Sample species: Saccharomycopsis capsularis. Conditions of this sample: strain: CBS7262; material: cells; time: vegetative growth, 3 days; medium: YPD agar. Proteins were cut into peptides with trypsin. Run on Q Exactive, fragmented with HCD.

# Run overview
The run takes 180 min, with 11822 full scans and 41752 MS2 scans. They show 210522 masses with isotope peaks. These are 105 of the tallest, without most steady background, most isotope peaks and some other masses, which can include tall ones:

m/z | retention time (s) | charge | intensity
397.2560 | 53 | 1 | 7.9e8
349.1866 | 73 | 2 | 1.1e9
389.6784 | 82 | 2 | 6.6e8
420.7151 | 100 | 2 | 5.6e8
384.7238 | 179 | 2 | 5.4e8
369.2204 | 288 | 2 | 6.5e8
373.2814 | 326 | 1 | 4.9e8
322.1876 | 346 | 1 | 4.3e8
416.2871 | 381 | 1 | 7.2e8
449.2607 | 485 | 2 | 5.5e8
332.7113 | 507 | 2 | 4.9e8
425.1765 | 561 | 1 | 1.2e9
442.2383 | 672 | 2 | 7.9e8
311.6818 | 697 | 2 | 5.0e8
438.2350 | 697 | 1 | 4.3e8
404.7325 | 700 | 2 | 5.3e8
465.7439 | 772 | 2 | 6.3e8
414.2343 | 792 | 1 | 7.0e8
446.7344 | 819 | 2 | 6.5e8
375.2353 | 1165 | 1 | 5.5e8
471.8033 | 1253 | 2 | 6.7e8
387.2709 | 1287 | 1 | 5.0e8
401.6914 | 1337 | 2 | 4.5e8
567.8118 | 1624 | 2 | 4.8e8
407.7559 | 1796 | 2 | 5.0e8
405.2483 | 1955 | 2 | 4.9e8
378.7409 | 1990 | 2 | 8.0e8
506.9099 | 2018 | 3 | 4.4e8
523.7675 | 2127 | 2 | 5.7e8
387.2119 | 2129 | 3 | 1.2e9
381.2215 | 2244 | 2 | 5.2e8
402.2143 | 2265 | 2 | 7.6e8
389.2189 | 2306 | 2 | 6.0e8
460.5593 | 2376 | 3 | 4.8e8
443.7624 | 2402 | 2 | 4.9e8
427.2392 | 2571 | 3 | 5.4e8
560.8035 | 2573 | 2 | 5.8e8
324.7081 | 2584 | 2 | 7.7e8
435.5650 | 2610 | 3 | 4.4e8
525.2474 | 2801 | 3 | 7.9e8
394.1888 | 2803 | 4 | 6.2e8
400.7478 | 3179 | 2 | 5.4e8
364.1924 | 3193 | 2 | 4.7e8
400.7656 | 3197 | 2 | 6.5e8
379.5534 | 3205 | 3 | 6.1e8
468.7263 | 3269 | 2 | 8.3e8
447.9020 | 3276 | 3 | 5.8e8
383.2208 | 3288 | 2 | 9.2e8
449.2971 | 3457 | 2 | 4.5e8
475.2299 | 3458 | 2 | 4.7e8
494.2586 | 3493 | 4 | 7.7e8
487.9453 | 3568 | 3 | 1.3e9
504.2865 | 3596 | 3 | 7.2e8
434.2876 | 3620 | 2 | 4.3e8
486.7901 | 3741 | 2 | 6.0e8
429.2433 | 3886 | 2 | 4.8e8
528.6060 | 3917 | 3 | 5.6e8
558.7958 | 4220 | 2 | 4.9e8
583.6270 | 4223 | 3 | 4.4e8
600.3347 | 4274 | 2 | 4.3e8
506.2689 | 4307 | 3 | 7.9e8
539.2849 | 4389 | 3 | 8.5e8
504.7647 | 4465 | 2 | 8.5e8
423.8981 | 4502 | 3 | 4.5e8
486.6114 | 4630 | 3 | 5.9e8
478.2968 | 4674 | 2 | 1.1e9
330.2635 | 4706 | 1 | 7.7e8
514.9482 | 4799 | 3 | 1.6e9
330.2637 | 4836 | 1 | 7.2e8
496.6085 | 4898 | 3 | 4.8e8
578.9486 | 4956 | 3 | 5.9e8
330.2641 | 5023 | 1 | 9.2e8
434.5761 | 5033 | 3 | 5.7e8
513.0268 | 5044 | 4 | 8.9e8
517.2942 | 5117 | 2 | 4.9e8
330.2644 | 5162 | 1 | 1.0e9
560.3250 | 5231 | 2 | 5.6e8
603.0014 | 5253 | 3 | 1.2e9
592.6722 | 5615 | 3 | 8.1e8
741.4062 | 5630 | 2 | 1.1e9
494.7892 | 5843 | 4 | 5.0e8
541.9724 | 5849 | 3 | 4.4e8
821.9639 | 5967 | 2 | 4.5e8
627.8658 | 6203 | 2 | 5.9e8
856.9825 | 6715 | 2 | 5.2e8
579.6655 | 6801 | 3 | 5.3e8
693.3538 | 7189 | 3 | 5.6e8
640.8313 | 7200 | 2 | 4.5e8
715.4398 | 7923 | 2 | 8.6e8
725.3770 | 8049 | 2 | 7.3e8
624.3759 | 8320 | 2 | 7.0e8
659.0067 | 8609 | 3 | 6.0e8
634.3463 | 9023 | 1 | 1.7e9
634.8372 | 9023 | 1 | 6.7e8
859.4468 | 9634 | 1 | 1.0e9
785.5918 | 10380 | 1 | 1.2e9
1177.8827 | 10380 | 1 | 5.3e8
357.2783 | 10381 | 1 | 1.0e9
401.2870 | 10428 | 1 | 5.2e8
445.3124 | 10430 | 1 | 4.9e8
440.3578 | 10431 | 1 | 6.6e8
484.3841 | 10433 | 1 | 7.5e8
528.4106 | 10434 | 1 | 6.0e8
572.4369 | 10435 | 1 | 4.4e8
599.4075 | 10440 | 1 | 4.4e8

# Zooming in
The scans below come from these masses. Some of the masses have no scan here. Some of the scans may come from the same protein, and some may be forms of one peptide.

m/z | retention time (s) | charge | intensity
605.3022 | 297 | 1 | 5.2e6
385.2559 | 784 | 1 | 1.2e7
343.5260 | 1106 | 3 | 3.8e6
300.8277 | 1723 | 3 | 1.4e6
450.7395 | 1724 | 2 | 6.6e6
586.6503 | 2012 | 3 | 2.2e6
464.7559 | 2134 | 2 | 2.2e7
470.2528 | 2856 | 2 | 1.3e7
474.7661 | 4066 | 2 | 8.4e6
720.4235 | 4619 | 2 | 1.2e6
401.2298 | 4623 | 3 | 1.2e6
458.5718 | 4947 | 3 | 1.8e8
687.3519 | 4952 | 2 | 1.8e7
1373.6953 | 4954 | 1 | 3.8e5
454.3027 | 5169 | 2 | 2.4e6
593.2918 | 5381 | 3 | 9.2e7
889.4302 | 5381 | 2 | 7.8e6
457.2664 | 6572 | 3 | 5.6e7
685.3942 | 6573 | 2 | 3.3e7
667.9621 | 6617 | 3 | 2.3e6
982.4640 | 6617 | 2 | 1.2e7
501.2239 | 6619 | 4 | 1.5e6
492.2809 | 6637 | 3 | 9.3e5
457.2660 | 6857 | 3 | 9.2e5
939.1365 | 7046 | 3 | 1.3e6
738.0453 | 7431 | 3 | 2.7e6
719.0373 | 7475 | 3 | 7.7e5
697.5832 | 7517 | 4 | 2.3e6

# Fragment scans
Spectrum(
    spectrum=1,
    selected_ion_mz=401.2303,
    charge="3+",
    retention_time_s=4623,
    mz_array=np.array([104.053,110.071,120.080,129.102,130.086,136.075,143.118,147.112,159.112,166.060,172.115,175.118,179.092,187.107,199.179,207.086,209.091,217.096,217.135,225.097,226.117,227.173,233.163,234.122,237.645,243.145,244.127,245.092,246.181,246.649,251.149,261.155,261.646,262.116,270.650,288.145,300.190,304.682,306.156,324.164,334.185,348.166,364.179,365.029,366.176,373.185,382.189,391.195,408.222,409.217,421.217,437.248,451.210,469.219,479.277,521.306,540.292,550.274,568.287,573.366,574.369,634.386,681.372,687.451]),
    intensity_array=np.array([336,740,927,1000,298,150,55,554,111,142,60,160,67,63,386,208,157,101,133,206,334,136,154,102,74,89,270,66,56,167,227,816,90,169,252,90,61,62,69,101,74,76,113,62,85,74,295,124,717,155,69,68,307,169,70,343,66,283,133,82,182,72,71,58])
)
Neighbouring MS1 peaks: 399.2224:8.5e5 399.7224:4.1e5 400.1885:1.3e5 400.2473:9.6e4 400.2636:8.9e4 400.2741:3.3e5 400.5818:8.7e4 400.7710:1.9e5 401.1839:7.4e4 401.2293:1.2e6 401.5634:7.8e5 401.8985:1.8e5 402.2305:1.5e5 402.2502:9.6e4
Ranked matches:
* MIHSVLIFNK: secure
Source protein: AP-3 complex subunit sigma (DASC09_036910, A0AAV5QP24, Saccharomycopsis crataegensis)
Fragment assignments: 129.102 y1-18, 120.080 imm(F), 261.155 y2, 110.071 imm(H), 408.222 y3, 147.112 y1, 199.179 LI-28 internal, 521.306 y4, 104.053 imm(M), 451.210 b4-18, 130.086 y1-17, 382.189 b3, 550.274 b5-18, 244.127 y2-17, 251.149 IH internal, 207.086 HS-18 internal, 225.097 HS internal, 262.116 FN internal, 469.219 b4, 227.173 LI internal, 217.135 a2, 568.287 b5, 391.195 y3-17, 364.179 b3-18, 159.112 SV-28 internal, 234.122 FN-28 internal, 324.164 HSV internal, 243.145 y2-18, 634.386 y5, 681.372 b6, 479.277 y8^2, 306.156 HSV-18 internal, 437.248 IHSV internal, 540.292 a5, 187.107 SV internal, 300.190 SVL internal

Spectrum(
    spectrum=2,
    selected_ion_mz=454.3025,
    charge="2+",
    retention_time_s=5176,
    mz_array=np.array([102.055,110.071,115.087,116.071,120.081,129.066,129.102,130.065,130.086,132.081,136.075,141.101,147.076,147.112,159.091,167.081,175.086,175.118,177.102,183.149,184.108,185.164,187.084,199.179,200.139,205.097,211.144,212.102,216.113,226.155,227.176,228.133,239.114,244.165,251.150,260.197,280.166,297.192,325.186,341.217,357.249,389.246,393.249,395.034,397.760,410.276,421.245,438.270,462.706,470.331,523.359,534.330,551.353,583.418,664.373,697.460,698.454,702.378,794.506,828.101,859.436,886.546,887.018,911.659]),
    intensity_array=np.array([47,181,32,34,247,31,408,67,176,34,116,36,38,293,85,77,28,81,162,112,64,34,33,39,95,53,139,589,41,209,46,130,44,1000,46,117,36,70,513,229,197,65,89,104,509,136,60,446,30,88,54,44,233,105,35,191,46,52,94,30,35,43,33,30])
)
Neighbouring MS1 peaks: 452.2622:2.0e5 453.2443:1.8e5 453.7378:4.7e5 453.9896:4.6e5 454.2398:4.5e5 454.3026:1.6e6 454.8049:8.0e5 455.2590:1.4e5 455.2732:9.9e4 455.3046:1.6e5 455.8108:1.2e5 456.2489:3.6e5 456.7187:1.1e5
Ranked matches:
* IPNILIPK: secure
Source protein: non-specific serine/threonine protein kinase (DASC09_019850, A0AAV5QI90, Saccharomycopsis crataegensis)
Fragment assignments: 244.165 y2, 212.102 PN internal, 325.186 b3, 397.760 y7^2, 438.270 b4, 129.102 y1-18, 147.112 y1, 551.353 b5, 341.217 NIL internal, 226.155 y2-18, 357.249 y3, 697.460 y6, 130.086 y1-17, 211.144 b2, 410.276 a4, 228.133 NI internal, 183.149 a2, 583.418 y5, 200.139 NI-28 internal, 794.506 y7, 470.331 y4, 297.192 a3, 389.246 y7-17^2, 184.108 PN-28 internal, 421.245 b4-17, 523.359 a5, 227.176 IL internal, 534.330 b5-17, 199.179 IL-28 internal

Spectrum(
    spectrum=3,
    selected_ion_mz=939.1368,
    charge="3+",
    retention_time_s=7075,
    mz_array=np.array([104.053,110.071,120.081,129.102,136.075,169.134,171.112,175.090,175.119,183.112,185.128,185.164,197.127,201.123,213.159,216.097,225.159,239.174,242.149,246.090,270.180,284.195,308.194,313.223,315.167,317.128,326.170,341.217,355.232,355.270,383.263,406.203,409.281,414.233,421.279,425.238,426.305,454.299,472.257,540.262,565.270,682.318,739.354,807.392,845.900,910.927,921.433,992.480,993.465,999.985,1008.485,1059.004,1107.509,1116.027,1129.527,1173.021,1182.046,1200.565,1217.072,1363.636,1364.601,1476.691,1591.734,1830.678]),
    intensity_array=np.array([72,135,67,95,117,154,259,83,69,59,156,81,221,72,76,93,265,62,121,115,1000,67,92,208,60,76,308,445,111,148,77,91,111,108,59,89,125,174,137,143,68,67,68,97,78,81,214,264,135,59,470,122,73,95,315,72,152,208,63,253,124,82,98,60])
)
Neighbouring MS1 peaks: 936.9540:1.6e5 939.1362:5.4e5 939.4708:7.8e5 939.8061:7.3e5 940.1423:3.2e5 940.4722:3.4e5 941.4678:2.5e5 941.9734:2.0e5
Ranked matches:
* LGVIAMNTPVEVDIYAHANSTNVSGSR: secure
Source protein: Acetyl-CoA hydrolase (DASC09_011680, A0AAV5QG76, Saccharomycopsis crataegensis)
Fragment assignments: 270.180 b3, 1008.485 y19^2, 341.217 GVIA internal, 1129.527 y11, 326.170 PVE internal, 992.480 y10, 171.112 b2, 1363.636 y13, 197.127 PV internal, 921.433 y9, 1200.565 y12, 454.299 b5, 185.128 IA internal, 169.134 PV-28 internal, 355.270 a4, 540.262 PVEVD internal, 110.071 imm(H), 426.305 a5, 1059.004 y20^2, 136.075 imm(Y), 246.090 MN internal, 1591.734 y15, 807.392 y8, 1116.027 y21^2, 216.097 NT internal, 406.203 y4, 425.238 PVEV internal, 1476.691 y14, 185.164 VI-28 internal, 845.900 y16^2, 383.263 b4, 317.128 AMN internal, 213.159 VI internal, 1107.509 y21-17^2, 104.053 imm(M), 175.119 y1, 565.270 y11^2, 284.195 VIA internal, 682.318 y13^2, 1217.072 y23^2, 315.167 TNV internal, 999.985 y19-17^2

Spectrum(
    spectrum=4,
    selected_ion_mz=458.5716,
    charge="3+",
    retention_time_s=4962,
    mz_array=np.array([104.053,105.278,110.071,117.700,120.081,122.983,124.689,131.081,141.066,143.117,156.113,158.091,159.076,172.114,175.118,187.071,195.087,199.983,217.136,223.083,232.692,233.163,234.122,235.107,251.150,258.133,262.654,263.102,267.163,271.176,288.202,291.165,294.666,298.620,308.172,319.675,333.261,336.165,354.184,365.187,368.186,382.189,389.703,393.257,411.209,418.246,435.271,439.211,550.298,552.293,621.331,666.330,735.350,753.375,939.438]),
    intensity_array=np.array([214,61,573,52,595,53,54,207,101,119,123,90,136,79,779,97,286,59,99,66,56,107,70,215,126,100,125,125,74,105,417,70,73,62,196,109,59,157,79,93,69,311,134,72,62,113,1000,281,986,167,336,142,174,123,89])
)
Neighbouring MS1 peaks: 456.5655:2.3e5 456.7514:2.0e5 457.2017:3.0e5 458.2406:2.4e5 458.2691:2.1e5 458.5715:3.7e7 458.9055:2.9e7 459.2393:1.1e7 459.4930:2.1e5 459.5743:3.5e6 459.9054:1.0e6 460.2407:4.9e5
Ranked matches:
* MLHGIGGSADFLR: secure
Source protein: a variant or close relative of Acetyl-CoA hydrolase (DASC09_011680, A0AAV5QG76, Saccharomycopsis crataegensis)
Fragment assignments: 435.271 y3, 550.298 y4, 175.118 y1, 120.081 imm(F), 110.071 imm(H), 288.202 y2, 621.331 y5, 382.189 b3, 195.087 HG internal, 439.211 b4, 235.107 DF-28 internal, 104.053 imm(M), 131.081 SA-28 internal, 308.172 LHG internal, 735.350 b8-18, 552.293 b5, 666.330 b7, 159.076 SA internal, 251.150 LH internal, 263.102 DF internal, 753.375 b8, 418.246 y3-17, 271.176 y2-17, 141.066 SA-18 internal, 217.136 a2, 187.071 AD internal, 158.091 y1-17, 939.438 b10, 368.186 b8-18^2

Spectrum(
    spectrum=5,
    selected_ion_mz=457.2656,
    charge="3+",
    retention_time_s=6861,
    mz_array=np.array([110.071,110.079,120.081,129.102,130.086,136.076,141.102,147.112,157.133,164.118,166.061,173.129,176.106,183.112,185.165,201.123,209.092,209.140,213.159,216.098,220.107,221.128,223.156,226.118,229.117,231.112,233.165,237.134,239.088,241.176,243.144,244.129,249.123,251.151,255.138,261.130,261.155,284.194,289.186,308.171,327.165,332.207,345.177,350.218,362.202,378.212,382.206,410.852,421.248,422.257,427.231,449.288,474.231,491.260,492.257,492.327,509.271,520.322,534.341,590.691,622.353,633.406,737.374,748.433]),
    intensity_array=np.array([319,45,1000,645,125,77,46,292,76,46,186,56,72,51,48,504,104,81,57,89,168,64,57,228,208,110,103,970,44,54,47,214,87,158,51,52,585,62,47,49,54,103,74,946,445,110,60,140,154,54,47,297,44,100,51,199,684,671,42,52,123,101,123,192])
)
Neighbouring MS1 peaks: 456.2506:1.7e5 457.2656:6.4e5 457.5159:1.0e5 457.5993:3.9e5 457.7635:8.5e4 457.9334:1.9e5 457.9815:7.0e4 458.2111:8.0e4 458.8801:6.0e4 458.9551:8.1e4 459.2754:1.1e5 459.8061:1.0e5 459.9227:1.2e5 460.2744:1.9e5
Ranked matches:
* VHLVAIDIFTNK: secure
Source protein: Eukaryotic translation initiation factor 5A (DASC09_046330, A0AAV5QQV7, Saccharomycopsis crataegensis)
Fragment assignments: 120.081 imm(F), 237.134 b2, 350.218 b3, 509.271 y4, 520.322 b5, 129.102 y1-18, 261.155 y2, 201.123 ID-28 internal, 362.202 y3, 110.071 imm(H), 449.288 b4, 147.112 y1, 244.129 y2-17, 229.117 ID internal, 492.327 a5, 748.433 b7, 251.151 HL internal, 130.086 y1-17, 737.374 y6, 622.353 y5, 231.112 FT-18 internal, 332.207 b3-18, 633.406 b6, 491.260 y4-18, 216.098 TN internal, 249.123 FT internal, 209.140 a2, 345.177 y3-17, 221.128 FT-28 internal, 284.194 LVA internal, 223.156 HL-28 internal, 213.159 LV internal, 422.257 b8-18^2, 255.138 y4^2, 185.165 LV-28 internal, 243.144 y2-18

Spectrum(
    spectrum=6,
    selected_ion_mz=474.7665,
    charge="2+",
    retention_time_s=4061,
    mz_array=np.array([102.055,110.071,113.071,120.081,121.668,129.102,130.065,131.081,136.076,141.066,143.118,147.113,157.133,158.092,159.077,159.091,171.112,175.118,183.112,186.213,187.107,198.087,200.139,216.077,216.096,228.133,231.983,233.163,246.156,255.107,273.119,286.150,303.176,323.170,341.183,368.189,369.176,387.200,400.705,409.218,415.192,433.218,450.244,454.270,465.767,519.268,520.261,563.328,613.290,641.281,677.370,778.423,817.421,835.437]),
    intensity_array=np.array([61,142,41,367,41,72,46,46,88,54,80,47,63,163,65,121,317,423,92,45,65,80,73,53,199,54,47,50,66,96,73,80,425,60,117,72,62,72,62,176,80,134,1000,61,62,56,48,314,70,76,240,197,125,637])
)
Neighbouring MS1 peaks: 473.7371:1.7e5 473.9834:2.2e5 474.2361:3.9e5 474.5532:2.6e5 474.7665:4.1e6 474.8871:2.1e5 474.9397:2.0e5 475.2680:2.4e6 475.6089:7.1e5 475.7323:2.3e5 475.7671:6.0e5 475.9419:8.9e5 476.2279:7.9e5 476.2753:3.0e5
Ranked matches:
* IGTNIFGAR: secure
Source protein: Pyridoxal phosphate homeostasis protein (DASC09_013200, A0AAV5QHZ0, Saccharomycopsis crataegensis)
Fragment assignments: 450.244 y4, 835.437 y8, 303.176 y3, 175.118 y1, 120.081 imm(F), 171.112 b2, 563.328 y5, 677.370 y6, 216.096 TN internal, 778.423 y7, 409.218 y8-18^2, 158.092 y1-17, 433.218 y4-17, 817.421 y8-18, 255.107 GTN-18 internal, 143.118 a2, 286.150 y3-17, 198.087 TN-18 internal, 200.139 NI-28 internal, 273.119 GTN internal, 368.189 b4-18, 246.156 y2, 159.077 GT internal, 369.176 b4-17, 141.066 GT-18 internal, 228.133 NI internal, 131.081 GT-28 internal

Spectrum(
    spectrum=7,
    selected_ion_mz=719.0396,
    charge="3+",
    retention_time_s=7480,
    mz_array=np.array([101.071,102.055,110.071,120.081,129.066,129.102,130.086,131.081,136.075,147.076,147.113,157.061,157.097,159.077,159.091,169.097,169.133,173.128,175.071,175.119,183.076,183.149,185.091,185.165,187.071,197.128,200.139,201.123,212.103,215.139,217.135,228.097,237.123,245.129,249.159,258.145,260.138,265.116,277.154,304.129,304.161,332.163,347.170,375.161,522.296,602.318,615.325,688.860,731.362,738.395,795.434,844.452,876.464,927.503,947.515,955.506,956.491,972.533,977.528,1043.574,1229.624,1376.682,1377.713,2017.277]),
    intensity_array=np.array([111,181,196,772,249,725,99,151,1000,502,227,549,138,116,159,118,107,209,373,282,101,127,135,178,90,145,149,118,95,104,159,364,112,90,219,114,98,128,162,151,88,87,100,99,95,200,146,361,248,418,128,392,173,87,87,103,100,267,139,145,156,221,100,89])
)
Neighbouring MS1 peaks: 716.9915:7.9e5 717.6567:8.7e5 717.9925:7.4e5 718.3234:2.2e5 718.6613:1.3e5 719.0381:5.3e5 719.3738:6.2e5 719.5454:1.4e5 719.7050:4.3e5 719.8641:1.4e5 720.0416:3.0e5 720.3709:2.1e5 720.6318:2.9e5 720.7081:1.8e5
Ranked matches:
* SASGTYIVFGEAKLENLAER: secure
Source protein: Nascent polypeptide-associated complex subunit alpha (DASC09_053080, A0AAV5QST2, Saccharomycopsis crataegensis)
Fragment assignments: 136.075 imm(Y), 120.081 imm(F), 738.395 y13^2, 844.452 y7, 228.097 b3-18, 688.860 y12^2, 175.119 y1, 972.533 y8, 731.362 y6, 249.159 YI-28 internal, 602.318 y5, 102.055 imm(E), 876.464 y15^2, 277.154 YI internal, 1229.624 y11, 131.081 a2, 200.139 AK internal, 615.325 y11^2, 1043.574 y9, 265.116 TY internal, 159.077 b2, 237.123 TY-28 internal, 955.506 y17^2, 522.296 y9^2, 187.071 GE internal, 304.161 y2

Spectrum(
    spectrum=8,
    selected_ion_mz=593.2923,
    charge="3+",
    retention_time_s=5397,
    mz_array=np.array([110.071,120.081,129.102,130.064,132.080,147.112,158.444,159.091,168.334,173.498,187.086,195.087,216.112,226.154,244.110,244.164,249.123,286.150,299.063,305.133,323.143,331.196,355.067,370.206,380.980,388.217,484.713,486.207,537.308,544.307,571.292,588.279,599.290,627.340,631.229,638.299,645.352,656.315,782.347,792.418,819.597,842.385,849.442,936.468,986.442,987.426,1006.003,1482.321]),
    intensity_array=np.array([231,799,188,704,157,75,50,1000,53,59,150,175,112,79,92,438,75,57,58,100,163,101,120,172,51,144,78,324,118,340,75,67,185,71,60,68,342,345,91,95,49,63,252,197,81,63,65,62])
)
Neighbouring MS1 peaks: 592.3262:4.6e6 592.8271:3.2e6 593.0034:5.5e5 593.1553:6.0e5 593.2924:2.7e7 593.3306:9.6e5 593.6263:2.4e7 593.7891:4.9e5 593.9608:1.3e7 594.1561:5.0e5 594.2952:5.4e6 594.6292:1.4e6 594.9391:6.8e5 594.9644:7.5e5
Ranked matches:
* HGQYIGWSGFTGVGSPK: secure
Source protein: Acetyl-CoA hydrolase (DASC09_011680, A0AAV5QG76, Saccharomycopsis crataegensis)
Fragment assignments: 159.091 imm(W), 120.081 imm(F), 244.164 y2, 656.315 b6, 645.352 y7, 544.307 y6, 486.207 b4, 849.442 y9, 110.071 imm(H), 936.468 y10, 129.102 y1-18, 599.290 b5, 195.087 b2, 370.206 y4-18, 323.143 b3, 388.217 y4, 331.196 y3, 305.133 b3-18, 792.418 y8, 986.442 b9, 226.154 y2-18, 249.123 FT internal, 571.292 a5, 147.112 y1, 627.340 y7-18, 638.299 b6-18, 842.385 b7

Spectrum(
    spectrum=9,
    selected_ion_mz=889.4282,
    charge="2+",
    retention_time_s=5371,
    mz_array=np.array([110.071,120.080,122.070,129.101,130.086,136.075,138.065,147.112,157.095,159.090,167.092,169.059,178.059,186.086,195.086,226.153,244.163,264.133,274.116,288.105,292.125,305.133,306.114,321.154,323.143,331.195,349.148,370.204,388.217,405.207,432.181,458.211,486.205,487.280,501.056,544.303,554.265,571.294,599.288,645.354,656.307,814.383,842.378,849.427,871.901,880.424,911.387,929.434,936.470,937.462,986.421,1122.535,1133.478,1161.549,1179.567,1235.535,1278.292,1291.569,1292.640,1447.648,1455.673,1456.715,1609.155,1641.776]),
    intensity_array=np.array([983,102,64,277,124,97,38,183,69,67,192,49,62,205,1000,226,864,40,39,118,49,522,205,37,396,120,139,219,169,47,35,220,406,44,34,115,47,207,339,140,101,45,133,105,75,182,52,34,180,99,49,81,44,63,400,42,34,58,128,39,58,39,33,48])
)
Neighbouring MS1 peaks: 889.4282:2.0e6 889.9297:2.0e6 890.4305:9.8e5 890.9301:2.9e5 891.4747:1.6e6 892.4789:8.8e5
The same neutral mass as scan 8, in a different charge state and at about the same time. The peaks in common include scan 8's y1, y2, y3, y4, y6, y7, y9 and y10.
Ranked matches:
* HGQYIGWSGFTGVGSPK: probable
Source protein: Acetyl-CoA hydrolase (DASC09_011680, A0AAV5QG76, Saccharomycopsis crataegensis)
Fragment assignments: 195.086 b2, 110.071 imm(H), 244.163 y2, 305.133 b3-18, 486.205 b4, 1179.567 y12, 323.143 b3, 599.288 b5, 129.101 y1-18, 226.153 y2-18, 458.211 a4, 370.204 y4-18, 571.294 a5, 306.114 b3-17, 186.086 GQ internal, 167.092 a2, 147.112 y1, 880.424 parent-18^2, 936.470 y10, 388.217 y4, 645.354 y7, 349.148 GQY internal, 842.378 b7, 1292.640 y13, 130.086 y1-17, 331.195 y3, 544.303 y6, 849.427 y9, 120.080 imm(F), 656.307 b6, 136.075 imm(Y), 1122.535 y11, 157.095 GV internal, 159.090 imm(W), 1161.549 y12-18, 1291.569 b12, 292.125 QY internal, 405.207 QYI internal, 487.280 y5, 264.133 QY-28 internal, 274.116 WS internal, 1447.648 b14

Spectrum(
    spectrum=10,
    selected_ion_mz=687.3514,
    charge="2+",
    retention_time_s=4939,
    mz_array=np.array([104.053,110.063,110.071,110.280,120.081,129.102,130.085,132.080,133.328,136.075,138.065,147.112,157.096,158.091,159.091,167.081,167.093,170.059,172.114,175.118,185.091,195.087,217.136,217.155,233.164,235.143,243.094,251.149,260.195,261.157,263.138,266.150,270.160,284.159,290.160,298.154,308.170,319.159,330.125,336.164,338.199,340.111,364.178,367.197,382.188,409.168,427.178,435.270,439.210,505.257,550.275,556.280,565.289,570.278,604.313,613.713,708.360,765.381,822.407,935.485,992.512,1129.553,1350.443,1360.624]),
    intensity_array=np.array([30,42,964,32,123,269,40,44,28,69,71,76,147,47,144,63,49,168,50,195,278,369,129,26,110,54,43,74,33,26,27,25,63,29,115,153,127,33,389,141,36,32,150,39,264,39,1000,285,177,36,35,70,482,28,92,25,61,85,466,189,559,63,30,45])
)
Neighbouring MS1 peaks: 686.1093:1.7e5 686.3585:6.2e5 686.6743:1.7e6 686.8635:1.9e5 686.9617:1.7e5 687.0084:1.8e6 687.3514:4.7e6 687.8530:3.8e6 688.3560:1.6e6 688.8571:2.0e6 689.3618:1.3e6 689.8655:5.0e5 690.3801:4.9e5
Same neutral mass as scan 4, at another charge and at about the same time. The peaks in common include that scan's b3, b4, y1 and y3.
Ranked matches:
* MLHGIGGSADFLR: secure
Source protein: a variant or close relative of Acetyl-CoA hydrolase (DASC09_011680, A0AAV5QG76, Saccharomycopsis crataegensis)
Fragment assignments: 110.071 imm(H), 992.512 y10, 565.289 y11^2, 822.407 y8, 195.087 HG internal, 435.270 y3, 382.188 b3, 175.118 y1, 935.485 y9, 439.210 b4, 364.178 b3-18, 217.136 a2, 308.170 LHG internal, 120.081 imm(F), 233.164 FL-28 internal, 765.381 y7, 251.149 LH internal, 556.280 y11-18^2, 708.360 y6, 167.093 HG-28 internal, 158.091 y1-17, 104.053 imm(M), 261.157 FL internal

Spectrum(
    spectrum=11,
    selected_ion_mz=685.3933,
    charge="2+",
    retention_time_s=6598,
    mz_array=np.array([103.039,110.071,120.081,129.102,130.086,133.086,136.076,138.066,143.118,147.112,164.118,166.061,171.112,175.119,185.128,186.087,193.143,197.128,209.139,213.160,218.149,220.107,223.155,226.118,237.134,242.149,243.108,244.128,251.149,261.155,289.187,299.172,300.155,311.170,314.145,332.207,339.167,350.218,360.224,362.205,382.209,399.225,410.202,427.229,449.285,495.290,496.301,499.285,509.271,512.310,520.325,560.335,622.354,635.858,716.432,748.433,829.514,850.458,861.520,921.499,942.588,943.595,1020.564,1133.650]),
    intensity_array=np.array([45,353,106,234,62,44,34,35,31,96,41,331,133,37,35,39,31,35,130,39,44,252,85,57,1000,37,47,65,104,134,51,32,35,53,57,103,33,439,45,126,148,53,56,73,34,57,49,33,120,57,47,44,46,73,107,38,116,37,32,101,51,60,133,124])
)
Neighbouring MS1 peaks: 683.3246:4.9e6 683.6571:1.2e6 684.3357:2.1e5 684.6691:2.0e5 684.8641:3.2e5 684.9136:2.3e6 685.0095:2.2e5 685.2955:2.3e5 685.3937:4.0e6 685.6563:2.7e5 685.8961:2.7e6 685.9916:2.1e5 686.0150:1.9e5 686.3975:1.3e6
The same neutral mass as scan 5, at another charge, but 4 min earlier. Shared peaks include that scan's b4, b5, b7, y1, y2, y3, y4 and y5.
Ranked matches:
* VHLVAIDIFTNK: secure
Source protein: Eukaryotic translation initiation factor 5A (DASC09_046330, A0AAV5QQV7, Saccharomycopsis crataegensis)
Fragment assignments: 237.134 b2, 350.218 b3, 110.071 imm(H), 129.102 y1-18, 261.155 y2, 1020.564 y9, 171.112 VA internal, 209.139 a2, 362.205 y3, 1133.650 y10, 509.271 y4, 120.081 imm(F), 251.149 HL internal, 332.207 b3-18, 921.499 y8, 147.112 y1, 223.155 HL-28 internal, 635.858 y11^2, 244.128 y2-17, 130.086 y1-17, 399.225 VAID internal, 520.325 b5, 622.354 y5, 213.160 LV internal, 748.433 b7, 850.458 y7, 300.155 AID internal, 185.128 AI internal, 449.285 b4, 861.520 b8, 143.118 VA-28 internal

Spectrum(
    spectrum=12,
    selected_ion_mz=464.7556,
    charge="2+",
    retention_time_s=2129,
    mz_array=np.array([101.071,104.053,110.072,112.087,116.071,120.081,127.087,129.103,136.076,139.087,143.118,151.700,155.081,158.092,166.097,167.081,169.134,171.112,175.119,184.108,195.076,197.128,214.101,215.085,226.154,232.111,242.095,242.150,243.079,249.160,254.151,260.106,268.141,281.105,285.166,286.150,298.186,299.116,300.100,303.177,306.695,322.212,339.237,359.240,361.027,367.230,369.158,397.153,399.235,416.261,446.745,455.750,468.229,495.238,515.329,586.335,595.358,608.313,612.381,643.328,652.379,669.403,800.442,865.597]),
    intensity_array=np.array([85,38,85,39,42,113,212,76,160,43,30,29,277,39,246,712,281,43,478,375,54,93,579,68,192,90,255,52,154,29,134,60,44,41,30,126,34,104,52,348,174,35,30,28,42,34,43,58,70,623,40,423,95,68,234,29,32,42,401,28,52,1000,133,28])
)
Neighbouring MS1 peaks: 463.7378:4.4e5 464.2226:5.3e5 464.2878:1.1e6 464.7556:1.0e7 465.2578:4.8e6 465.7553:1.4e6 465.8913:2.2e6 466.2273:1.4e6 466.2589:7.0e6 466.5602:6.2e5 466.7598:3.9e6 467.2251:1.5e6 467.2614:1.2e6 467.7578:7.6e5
Ranked matches:
* QMGPVIQR: secure
Source protein: Type I co-chaperone YDJ1 (DASC09_007880, A0AAV5QH13, Saccharomycopsis crataegensis)
Fragment assignments: 669.403 y6, 416.261 y3, 175.119 y1, 455.750 parent-18^2, 612.381 y5, 303.177 y2, 169.134 PV-28 internal, 155.081 GP internal, 242.095 b2-18, 515.329 y4, 127.087 GP-28 internal, 306.695 y5^2, 243.079 b2-17, 254.151 GPV internal, 800.442 y7, 286.150 y2-17, 299.116 b3-18, 197.128 PV internal, 232.111 a2, 101.071 a1, 399.235 y3-17, 495.238 b5-18, 260.106 b2, 397.153 b4-17, 300.100 b3-17, 242.150 IQ internal, 652.379 y6-17, 158.092 y1-17, 112.087 imm(R-17), 104.053 imm(M), 595.358 y5-17, 285.166 y2-18

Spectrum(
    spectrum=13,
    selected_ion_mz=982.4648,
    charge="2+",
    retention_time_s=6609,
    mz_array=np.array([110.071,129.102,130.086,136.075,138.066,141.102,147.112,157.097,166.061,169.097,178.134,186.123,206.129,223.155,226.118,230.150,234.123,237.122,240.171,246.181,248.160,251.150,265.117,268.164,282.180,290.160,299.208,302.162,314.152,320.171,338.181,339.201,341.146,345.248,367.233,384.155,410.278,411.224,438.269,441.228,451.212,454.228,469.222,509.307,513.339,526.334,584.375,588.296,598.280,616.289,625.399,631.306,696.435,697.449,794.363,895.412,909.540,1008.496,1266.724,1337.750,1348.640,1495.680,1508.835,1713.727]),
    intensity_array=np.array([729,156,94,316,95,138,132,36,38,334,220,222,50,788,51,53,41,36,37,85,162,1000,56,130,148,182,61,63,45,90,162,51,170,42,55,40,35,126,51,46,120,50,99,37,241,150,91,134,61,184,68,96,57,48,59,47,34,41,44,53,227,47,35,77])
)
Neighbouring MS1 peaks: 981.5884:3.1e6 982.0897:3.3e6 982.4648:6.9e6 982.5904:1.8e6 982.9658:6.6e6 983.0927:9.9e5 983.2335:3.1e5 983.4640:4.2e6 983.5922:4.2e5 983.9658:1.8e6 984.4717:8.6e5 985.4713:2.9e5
Ranked matches:
* HLSMFPQDLTYGYYTK: secure
Source protein: Acetyl-CoA hydrolase (DASC09_011680, A0AAV5QG76, Saccharomycopsis crataegensis)
Fragment assignments: 251.150 b2, 223.155 a2, 110.071 imm(H), 136.075 imm(Y), 1348.640 y11, 616.289 b5, 341.146 PQD internal, 338.181 b3, 248.160 y2, 129.102 y1-18, 588.296 a5, 147.112 y1, 411.224 y3, 451.212 b4-18, 469.222 b4, 631.306 y5, 130.086 y1-17, 320.171 b3-18, 598.280 b5-18, 794.363 y6, 265.117 TY internal, 230.150 y2-18, 226.118 PQ internal, 454.228 PQDL internal, 895.412 y7, 441.228 a4, 1008.496 y8, 384.155 YGY internal, 237.122 TY-28 internal

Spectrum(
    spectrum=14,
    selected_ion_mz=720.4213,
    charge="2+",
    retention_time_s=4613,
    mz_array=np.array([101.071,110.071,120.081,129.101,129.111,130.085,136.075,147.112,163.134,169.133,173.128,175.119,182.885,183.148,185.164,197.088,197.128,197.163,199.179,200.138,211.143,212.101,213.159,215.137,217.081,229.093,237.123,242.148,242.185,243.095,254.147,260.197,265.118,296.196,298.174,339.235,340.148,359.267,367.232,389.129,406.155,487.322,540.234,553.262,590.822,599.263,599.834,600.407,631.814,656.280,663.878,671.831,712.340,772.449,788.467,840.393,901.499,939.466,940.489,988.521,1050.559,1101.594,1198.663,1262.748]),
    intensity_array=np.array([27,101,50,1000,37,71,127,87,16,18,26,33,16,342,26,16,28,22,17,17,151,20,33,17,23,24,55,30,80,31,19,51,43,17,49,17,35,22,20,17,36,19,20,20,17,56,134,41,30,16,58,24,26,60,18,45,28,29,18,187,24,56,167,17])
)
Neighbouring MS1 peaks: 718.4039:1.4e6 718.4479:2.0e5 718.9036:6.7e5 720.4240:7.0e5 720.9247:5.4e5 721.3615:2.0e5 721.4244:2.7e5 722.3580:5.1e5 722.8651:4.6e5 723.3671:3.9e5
Ranked matches:
* IKPLSEGDIQVLK: probable
Source protein: 26S proteasome regulatory subunit 7 homolog (DASC09_010910, A0AAV5QGN8, Saccharomycopsis crataegensis)
Fragment assignments: 129.101 y1-18, 988.521 y9, 1198.663 y11, 599.834 y11^2, 147.112 y1, 242.185 b2, 130.085 y1-17, 772.449 y7, 663.878 y12^2, 1101.594 y10, 599.263 PLSEGD internal, 260.197 y2, 298.174 PLS internal, 600.407 y5, 901.499 y8, 101.071 imm(Q), 359.267 y3, 487.322 y4, 339.235 b3, 389.129 SEGD internal, 590.822 b11^2

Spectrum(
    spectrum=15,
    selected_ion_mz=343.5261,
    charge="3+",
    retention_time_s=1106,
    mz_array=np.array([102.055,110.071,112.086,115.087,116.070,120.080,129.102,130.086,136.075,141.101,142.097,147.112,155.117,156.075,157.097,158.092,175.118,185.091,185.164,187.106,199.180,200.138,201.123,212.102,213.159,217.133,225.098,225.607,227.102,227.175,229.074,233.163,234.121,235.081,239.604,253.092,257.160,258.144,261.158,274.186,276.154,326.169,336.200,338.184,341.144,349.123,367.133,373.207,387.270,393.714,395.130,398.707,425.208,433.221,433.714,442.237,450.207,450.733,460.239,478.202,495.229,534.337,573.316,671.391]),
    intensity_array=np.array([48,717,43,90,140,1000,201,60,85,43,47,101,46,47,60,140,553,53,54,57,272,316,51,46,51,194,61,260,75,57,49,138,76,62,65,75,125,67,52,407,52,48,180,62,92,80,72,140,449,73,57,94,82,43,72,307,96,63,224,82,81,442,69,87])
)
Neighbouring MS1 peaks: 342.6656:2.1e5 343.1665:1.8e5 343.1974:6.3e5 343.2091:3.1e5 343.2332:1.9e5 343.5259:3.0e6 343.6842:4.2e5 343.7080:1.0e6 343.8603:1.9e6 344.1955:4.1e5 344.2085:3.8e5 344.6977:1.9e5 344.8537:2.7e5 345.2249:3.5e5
Ranked matches:
* KNDHFIVR: secure
Source protein: AAA family ATPase (DASC09_051780, A0AAV5QSQ0, Saccharomycopsis crataegensis)
Fragment assignments: 120.080 imm(F), 110.071 imm(H), 175.118 y1, 387.270 y3, 534.337 y4, 274.186 y2, 336.200 y5^2, 158.092 y1-17, 233.163 FI-28 internal, 257.160 y2-17, 341.144 b3-17, 671.391 y5, 478.202 b4-17, 495.229 b4, 253.092 DH internal, 393.714 y6^2, 367.133 NDH internal, 239.604 b4-17^2, 450.733 y7^2, 225.098 DH-28 internal, 185.164 IV-28 internal, 261.158 FI internal, 213.159 IV internal, 112.086 imm(R-17)

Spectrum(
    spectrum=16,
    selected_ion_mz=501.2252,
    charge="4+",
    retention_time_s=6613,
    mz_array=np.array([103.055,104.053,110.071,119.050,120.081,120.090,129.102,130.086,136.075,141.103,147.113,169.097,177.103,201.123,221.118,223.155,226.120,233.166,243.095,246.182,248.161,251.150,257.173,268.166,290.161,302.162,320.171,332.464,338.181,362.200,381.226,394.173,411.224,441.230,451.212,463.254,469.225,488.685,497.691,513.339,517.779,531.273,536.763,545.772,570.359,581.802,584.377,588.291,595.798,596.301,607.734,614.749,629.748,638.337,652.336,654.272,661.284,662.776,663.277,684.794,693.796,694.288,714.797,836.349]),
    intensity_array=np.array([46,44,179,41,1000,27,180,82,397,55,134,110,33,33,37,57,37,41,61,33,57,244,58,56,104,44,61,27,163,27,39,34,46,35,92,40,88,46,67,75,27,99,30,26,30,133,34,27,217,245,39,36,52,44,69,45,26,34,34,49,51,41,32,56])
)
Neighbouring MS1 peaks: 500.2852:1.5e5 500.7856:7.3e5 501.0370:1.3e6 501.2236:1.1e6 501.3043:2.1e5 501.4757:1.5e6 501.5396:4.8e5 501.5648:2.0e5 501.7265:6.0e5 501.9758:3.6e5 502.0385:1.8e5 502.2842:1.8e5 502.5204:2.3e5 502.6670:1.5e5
Relative to scan 13, the neutral mass is about 37.96 Da heavier. Shared peaks include that scan's b2, b3, b4, y1, y2 and y3.
Ranked matches:
* HLSMFPQDLTYGYYTK with a potassium ion in place of a proton (+37.956 Da) (unlocalised): probable
Source protein: Acetyl-CoA hydrolase (DASC09_011680, A0AAV5QG76, Saccharomycopsis crataegensis)
Fragment assignments: 120.081 imm(F), 136.075 imm(Y), 251.150 b2, 129.102 y1-18, 110.071 imm(H), 338.181 b3, 147.113 y1, 451.212 b4-18, 469.225 b4, 130.086 y1-17, 497.691 b8^2, 320.171 b3-18, 223.155 a2, 248.161 y2, 693.796 y11^2, 684.794 y11-18^2, 411.224 y3, 488.685 b8-18^2, 104.053 imm(M), 226.120 PQ internal, 441.230 a4, 201.123 LS internal, 714.797 b12^2

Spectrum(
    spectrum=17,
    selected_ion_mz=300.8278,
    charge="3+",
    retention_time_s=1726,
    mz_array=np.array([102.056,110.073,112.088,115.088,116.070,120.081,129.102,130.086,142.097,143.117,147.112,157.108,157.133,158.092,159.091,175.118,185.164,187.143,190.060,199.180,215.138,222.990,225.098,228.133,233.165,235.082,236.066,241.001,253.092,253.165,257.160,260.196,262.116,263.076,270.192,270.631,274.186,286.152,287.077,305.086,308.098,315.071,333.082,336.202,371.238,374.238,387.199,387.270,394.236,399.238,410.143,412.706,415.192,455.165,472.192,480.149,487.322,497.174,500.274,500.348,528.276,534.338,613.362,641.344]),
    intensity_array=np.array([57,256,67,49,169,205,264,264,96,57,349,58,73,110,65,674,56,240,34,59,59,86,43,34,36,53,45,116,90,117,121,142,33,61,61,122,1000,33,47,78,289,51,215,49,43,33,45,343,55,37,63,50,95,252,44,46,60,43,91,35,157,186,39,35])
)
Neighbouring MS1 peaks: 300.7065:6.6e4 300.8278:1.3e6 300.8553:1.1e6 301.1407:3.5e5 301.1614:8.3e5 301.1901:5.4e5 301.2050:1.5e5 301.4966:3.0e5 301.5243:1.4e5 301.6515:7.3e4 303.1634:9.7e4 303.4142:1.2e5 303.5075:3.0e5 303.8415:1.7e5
Relative to scan 15, the neutral mass is about 128.09 Da lighter. The peaks in common include that scan's y1, y2, y3, y4 and y5^2.
Ranked matches:
* NDHFIVR: secure
Source protein: AAA family ATPase (DASC09_051780, A0AAV5QSQ0, Saccharomycopsis crataegensis)
Fragment assignments: 274.186 y2, 175.118 y1, 387.270 y3, 110.073 imm(H), 120.081 imm(F), 534.338 y4, 257.160 y2-17, 158.092 y1-17, 157.108 y1-18, 336.202 y5^2, 497.174 b4-17

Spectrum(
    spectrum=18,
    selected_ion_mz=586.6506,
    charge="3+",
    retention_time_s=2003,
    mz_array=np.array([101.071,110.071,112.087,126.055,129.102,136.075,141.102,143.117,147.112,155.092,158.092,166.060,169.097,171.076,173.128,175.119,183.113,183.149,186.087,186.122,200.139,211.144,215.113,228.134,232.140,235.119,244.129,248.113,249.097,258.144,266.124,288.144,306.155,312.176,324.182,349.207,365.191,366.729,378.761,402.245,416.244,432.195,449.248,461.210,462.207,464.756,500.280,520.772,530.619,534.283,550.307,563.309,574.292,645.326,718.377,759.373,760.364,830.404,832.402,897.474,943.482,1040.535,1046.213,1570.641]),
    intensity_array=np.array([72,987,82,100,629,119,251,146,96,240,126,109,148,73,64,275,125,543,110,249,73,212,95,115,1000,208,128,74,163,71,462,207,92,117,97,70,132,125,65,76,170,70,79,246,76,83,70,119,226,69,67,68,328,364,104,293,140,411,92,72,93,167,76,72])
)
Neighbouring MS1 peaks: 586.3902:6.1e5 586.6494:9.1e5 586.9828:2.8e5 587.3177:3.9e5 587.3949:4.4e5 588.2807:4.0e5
Ranked matches:
* APHQVGKPIANAINDGR: secure
Source protein: a variant or close relative of Acetyl-CoA hydrolase (DASC09_011680, A0AAV5QG76, Saccharomycopsis crataegensis)
Fragment assignments: 232.140 y2, 110.071 imm(H), 183.149 PI-28 internal, 266.124 HQ internal, 830.404 y8, 645.326 y6, 574.292 y5, 759.373 y7, 175.119 y1, 141.102 a2, 186.122 GK internal, 461.210 y4, 530.619 y15^3, 211.144 PI internal, 235.119 PH internal, 288.144 b3-18, 1040.535 y10, 169.097 b2, 365.191 HQV internal, 158.092 y1-17, 520.772 y10^2, 228.134 QV internal, 186.087 AN internal, 718.377 y14-17^2, 215.113 y2-17, 943.482 y9, 306.155 b3, 112.087 imm(R-17), 200.139 QV-28 internal, 101.071 imm(Q), 258.144 b5-18^2

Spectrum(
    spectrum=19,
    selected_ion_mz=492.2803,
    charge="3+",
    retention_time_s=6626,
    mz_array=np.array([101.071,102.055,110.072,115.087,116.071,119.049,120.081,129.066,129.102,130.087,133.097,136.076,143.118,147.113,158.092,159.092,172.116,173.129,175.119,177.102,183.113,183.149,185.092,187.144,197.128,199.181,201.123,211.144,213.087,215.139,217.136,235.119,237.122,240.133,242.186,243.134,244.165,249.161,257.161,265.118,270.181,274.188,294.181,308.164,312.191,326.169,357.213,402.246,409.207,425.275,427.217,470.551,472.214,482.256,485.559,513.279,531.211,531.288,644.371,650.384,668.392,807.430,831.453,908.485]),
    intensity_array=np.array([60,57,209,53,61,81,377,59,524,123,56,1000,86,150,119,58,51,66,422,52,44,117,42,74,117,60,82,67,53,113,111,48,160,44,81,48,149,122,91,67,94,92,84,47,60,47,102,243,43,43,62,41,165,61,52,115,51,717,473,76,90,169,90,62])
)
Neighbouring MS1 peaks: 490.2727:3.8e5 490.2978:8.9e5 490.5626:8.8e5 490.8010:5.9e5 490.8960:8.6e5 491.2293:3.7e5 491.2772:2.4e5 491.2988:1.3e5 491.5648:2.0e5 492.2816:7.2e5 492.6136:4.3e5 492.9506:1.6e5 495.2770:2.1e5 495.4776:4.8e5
Ranked matches:
* LKDPLTYLEQVR: secure
Source protein: Nucleolar GTP-binding protein 1 (DASC09_033460, A0AAV5QN12, Saccharomycopsis crataegensis)
Fragment assignments: 136.076 imm(Y), 531.288 y4, 644.371 y5, 175.119 y1, 402.246 y3, 807.430 y6, 237.122 TY-28 internal, 158.092 y1-17, 183.149 PL-28 internal, 197.128 LT-18 internal, 513.279 y4-18, 215.139 LT internal, 357.213 b3, 274.188 y2, 257.161 y2-17, 831.453 b7, 668.392 b6, 294.181 PLT-18 internal, 242.186 b2, 650.384 b6-18, 187.144 LT-28 internal, 265.118 TY internal, 211.144 PL internal, 427.217 DPLT internal, 908.485 y7, 101.071 imm(Q), 312.191 PLT internal, 102.055 imm(E), 213.087 DP internal, 243.134 LE internal, 326.169 DPL internal, 185.092 DP-28 internal

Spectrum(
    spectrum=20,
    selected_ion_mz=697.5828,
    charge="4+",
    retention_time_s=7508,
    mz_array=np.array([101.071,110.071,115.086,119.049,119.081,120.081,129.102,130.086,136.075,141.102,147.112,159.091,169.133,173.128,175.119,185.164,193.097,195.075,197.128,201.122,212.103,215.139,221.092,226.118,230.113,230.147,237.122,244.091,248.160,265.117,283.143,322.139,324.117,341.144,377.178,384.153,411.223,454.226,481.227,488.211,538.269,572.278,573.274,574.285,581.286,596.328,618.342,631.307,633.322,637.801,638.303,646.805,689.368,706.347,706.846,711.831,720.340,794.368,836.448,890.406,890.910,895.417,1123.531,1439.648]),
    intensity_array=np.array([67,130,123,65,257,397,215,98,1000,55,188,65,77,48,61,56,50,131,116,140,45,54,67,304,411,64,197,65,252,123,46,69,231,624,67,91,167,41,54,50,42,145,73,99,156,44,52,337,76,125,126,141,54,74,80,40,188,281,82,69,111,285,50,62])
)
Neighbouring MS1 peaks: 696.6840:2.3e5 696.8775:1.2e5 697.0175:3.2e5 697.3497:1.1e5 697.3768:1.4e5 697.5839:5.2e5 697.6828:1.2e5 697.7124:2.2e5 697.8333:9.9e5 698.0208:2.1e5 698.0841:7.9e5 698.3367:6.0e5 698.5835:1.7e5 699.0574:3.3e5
Against scan 13, the neutral mass is about 823.39 Da heavier. Recurring here: scan 13's y1, y2, y3, y5, y6 and y7.
Ranked matches:
* TQFFDK[+57.0215]HLSMFPQDLTYGYYTK: uncertain
* TQFFDKH[+57.0215]LSMFPQDLTYGYYTK: outside chance
Source protein: Acetyl-CoA hydrolase (DASC09_011680, A0AAV5QG76, Saccharomycopsis crataegensis), if the peptide is right
Fragment assignments, assuming the first: 136.075 imm(Y), 341.144 PQD internal, 230.113 b2, 120.081 imm(F), 631.307 y5, 226.118 PQ internal, 895.417 y7, 794.368 y6, 248.160 y2, 129.102 y1-18, 237.122 TY-28 internal, 720.340 b11^2, 147.112 y1, 411.223 y3, 581.286 b9^2, 572.278 b9-18^2, 646.805 b10^2, 201.122 LS internal, 110.071 imm(H), 638.303 b10-18^2 iso1, 637.801 b10-18^2, 265.117 TY internal, 197.128 LT-18 internal, 890.910 b14^2 iso1, 574.285 y4, 130.086 y1-17, 384.153 YGY internal, 890.406 b14^2, 322.139 TYG internal, 221.092 YG internal, 101.071 imm(Q), 377.178 b3, 244.091 QD internal, 230.147 y2-18, 215.139 LT internal, 481.227 b7^2, 193.097 YG-28 internal, 1123.531 y9, 488.211 FPQD internal, 173.128 LS-28 internal, 212.103 b2-18, 454.226 PQDL internal, 711.831 b11-17^2

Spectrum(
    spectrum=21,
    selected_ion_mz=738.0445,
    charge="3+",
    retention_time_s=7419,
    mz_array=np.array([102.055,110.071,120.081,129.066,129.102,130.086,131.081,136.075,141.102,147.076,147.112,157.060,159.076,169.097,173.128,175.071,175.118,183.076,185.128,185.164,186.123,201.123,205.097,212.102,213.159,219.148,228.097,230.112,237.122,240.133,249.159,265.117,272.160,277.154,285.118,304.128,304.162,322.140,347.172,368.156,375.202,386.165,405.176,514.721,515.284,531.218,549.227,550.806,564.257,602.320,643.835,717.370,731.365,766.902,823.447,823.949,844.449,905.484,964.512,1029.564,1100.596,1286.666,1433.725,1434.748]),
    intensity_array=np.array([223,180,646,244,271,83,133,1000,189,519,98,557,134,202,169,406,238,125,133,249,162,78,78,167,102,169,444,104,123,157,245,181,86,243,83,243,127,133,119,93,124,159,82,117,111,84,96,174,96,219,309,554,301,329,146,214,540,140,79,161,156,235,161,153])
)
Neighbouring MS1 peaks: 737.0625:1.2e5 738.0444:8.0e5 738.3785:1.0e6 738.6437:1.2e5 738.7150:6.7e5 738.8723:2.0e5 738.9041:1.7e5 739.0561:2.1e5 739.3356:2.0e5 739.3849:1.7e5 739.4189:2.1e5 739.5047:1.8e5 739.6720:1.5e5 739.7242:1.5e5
Relative to scan 7, this peptide measures about 57.01 Da heavier. The peaks in common include scan 7's b2, y1, y2, y5, y6 and y7. Moved by the same mass, divided by the ion's charge: scan 7's y8 to 1029.564, y9 to 1100.596, y9^2 to 550.806, y11 to 1286.666, y11^2 to 643.835.
Ranked matches:
* SASGTYIVFGEAK[+57.0215]LENLAER: probable
Source protein: Nascent polypeptide-associated complex subunit alpha (DASC09_053080, A0AAV5QST2, Saccharomycopsis crataegensis)
Fragment assignments: 136.075 imm(Y), 120.081 imm(F), 717.370 y12^2, 844.449 y7, 228.097 b3-18, 766.902 y13^2, 643.835 y11^2, 731.365 y6, 185.164 IV-28 internal, 249.159 YI-28 internal, 277.154 YI internal, 304.128 GTY-18 internal, 175.118 y1, 1286.666 y11, 102.055 imm(E), 602.320 y5, 823.949 y14^2 iso1, 265.117 TY internal, 550.806 y9^2, 1433.725 y12, 1029.564 y8, 386.165 b5-18, 1100.596 y9, 823.447 y14^2, 159.076 b2, 185.128 LA internal, 131.081 a2, 322.140 GTY internal, 304.162 y2, 375.202 y3, 237.122 TY-28 internal, 515.284 y8^2, 213.159 IV internal, 549.227 b6-18, 285.118 b4-18, 405.176 FGEA internal, 205.097 FG internal

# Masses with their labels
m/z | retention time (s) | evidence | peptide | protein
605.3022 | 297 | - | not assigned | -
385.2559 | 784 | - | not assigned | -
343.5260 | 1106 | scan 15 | KNDHFIVR | AAA family ATPase (A0AAV5QSQ0)
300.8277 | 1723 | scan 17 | NDHFIVR | AAA family ATPase (A0AAV5QSQ0)
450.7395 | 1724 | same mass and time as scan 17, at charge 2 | NDHFIVR | AAA family ATPase (A0AAV5QSQ0)
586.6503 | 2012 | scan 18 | APHQVGKPIANAINDGR | a variant or close relative of Acetyl-CoA hydrolase (A0AAV5QG76)
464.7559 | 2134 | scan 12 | QMGPVIQR | Type I co-chaperone YDJ1 (A0AAV5QH13)
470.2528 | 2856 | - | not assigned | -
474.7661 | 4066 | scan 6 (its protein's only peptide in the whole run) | IGTNIFGAR | Pyridoxal phosphate homeostasis protein (A0AAV5QHZ0) (rests on one peptide)
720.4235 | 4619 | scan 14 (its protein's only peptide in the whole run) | IKPLSEGDIQVLK | 26S proteasome regulatory subunit 7 homolog (A0AAV5QGN8) (rests on one peptide)
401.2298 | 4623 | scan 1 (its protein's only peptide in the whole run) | MIHSVLIFNK | AP-3 complex subunit sigma (A0AAV5QP24) (rests on one peptide)
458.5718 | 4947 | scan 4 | MLHGIGGSADFLR | a variant or close relative of Acetyl-CoA hydrolase (A0AAV5QG76)
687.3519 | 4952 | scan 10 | MLHGIGGSADFLR | a variant or close relative of Acetyl-CoA hydrolase (A0AAV5QG76)
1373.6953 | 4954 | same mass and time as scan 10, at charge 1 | MLHGIGGSADFLR | a variant or close relative of Acetyl-CoA hydrolase (A0AAV5QG76)
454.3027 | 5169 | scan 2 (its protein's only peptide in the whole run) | IPNILIPK | non-specific serine/threonine protein kinase (A0AAV5QI90) (rests on one peptide)
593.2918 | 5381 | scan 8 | HGQYIGWSGFTGVGSPK | Acetyl-CoA hydrolase (A0AAV5QG76)
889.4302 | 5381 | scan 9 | HGQYIGWSGFTGVGSPK | Acetyl-CoA hydrolase (A0AAV5QG76)
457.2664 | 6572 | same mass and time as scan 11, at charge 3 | VHLVAIDIFTNK | Eukaryotic translation initiation factor 5A (A0AAV5QQV7)
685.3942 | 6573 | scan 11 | VHLVAIDIFTNK | Eukaryotic translation initiation factor 5A (A0AAV5QQV7)
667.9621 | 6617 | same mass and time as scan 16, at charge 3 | HLSMFPQDLTYGYYTK plus a potassium ion in place of a proton (+37.956 Da), site not determined | Acetyl-CoA hydrolase (A0AAV5QG76)
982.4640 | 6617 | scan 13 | HLSMFPQDLTYGYYTK | Acetyl-CoA hydrolase (A0AAV5QG76)
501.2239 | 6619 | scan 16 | HLSMFPQDLTYGYYTK + a potassium ion in place of a proton (+37.956 Da) (site open) | Acetyl-CoA hydrolase (A0AAV5QG76)
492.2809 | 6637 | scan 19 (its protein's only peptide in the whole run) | LKDPLTYLEQVR | Nucleolar GTP-binding protein 1 (A0AAV5QN12) (rests on one peptide)
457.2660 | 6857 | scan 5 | VHLVAIDIFTNK | Eukaryotic translation initiation factor 5A (A0AAV5QQV7)
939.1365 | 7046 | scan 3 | LGVIAMNTPVEVDIYAHANSTNVSGSR | Acetyl-CoA hydrolase (A0AAV5QG76)
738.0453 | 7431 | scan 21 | SASGTYIVFGEAK[+57.0215]LENLAER | Nascent polypeptide-associated complex subunit alpha (A0AAV5QST2)
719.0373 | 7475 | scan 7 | SASGTYIVFGEAKLENLAER | Nascent polypeptide-associated complex subunit alpha (A0AAV5QST2)
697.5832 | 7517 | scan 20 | TQFFDK[+57.0215]HLSMFPQDLTYGYYTK (uncertain) | Acetyl-CoA hydrolase (A0AAV5QG76), if the peptide is right

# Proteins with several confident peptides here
- Scans 3, 4, 8, 9, 10, 13, 16 and 18: 5 peptides of Acetyl-CoA hydrolase (DASC09_011680, A0AAV5QG76, Saccharomycopsis crataegensis) or of its close relatives. Scan 20 may belong here too.
- Scans 15 and 17: 2 peptides of AAA family ATPase (DASC09_051780, A0AAV5QSQ0, Saccharomycopsis crataegensis). These scans cover residues 159-166 of its 831 residues.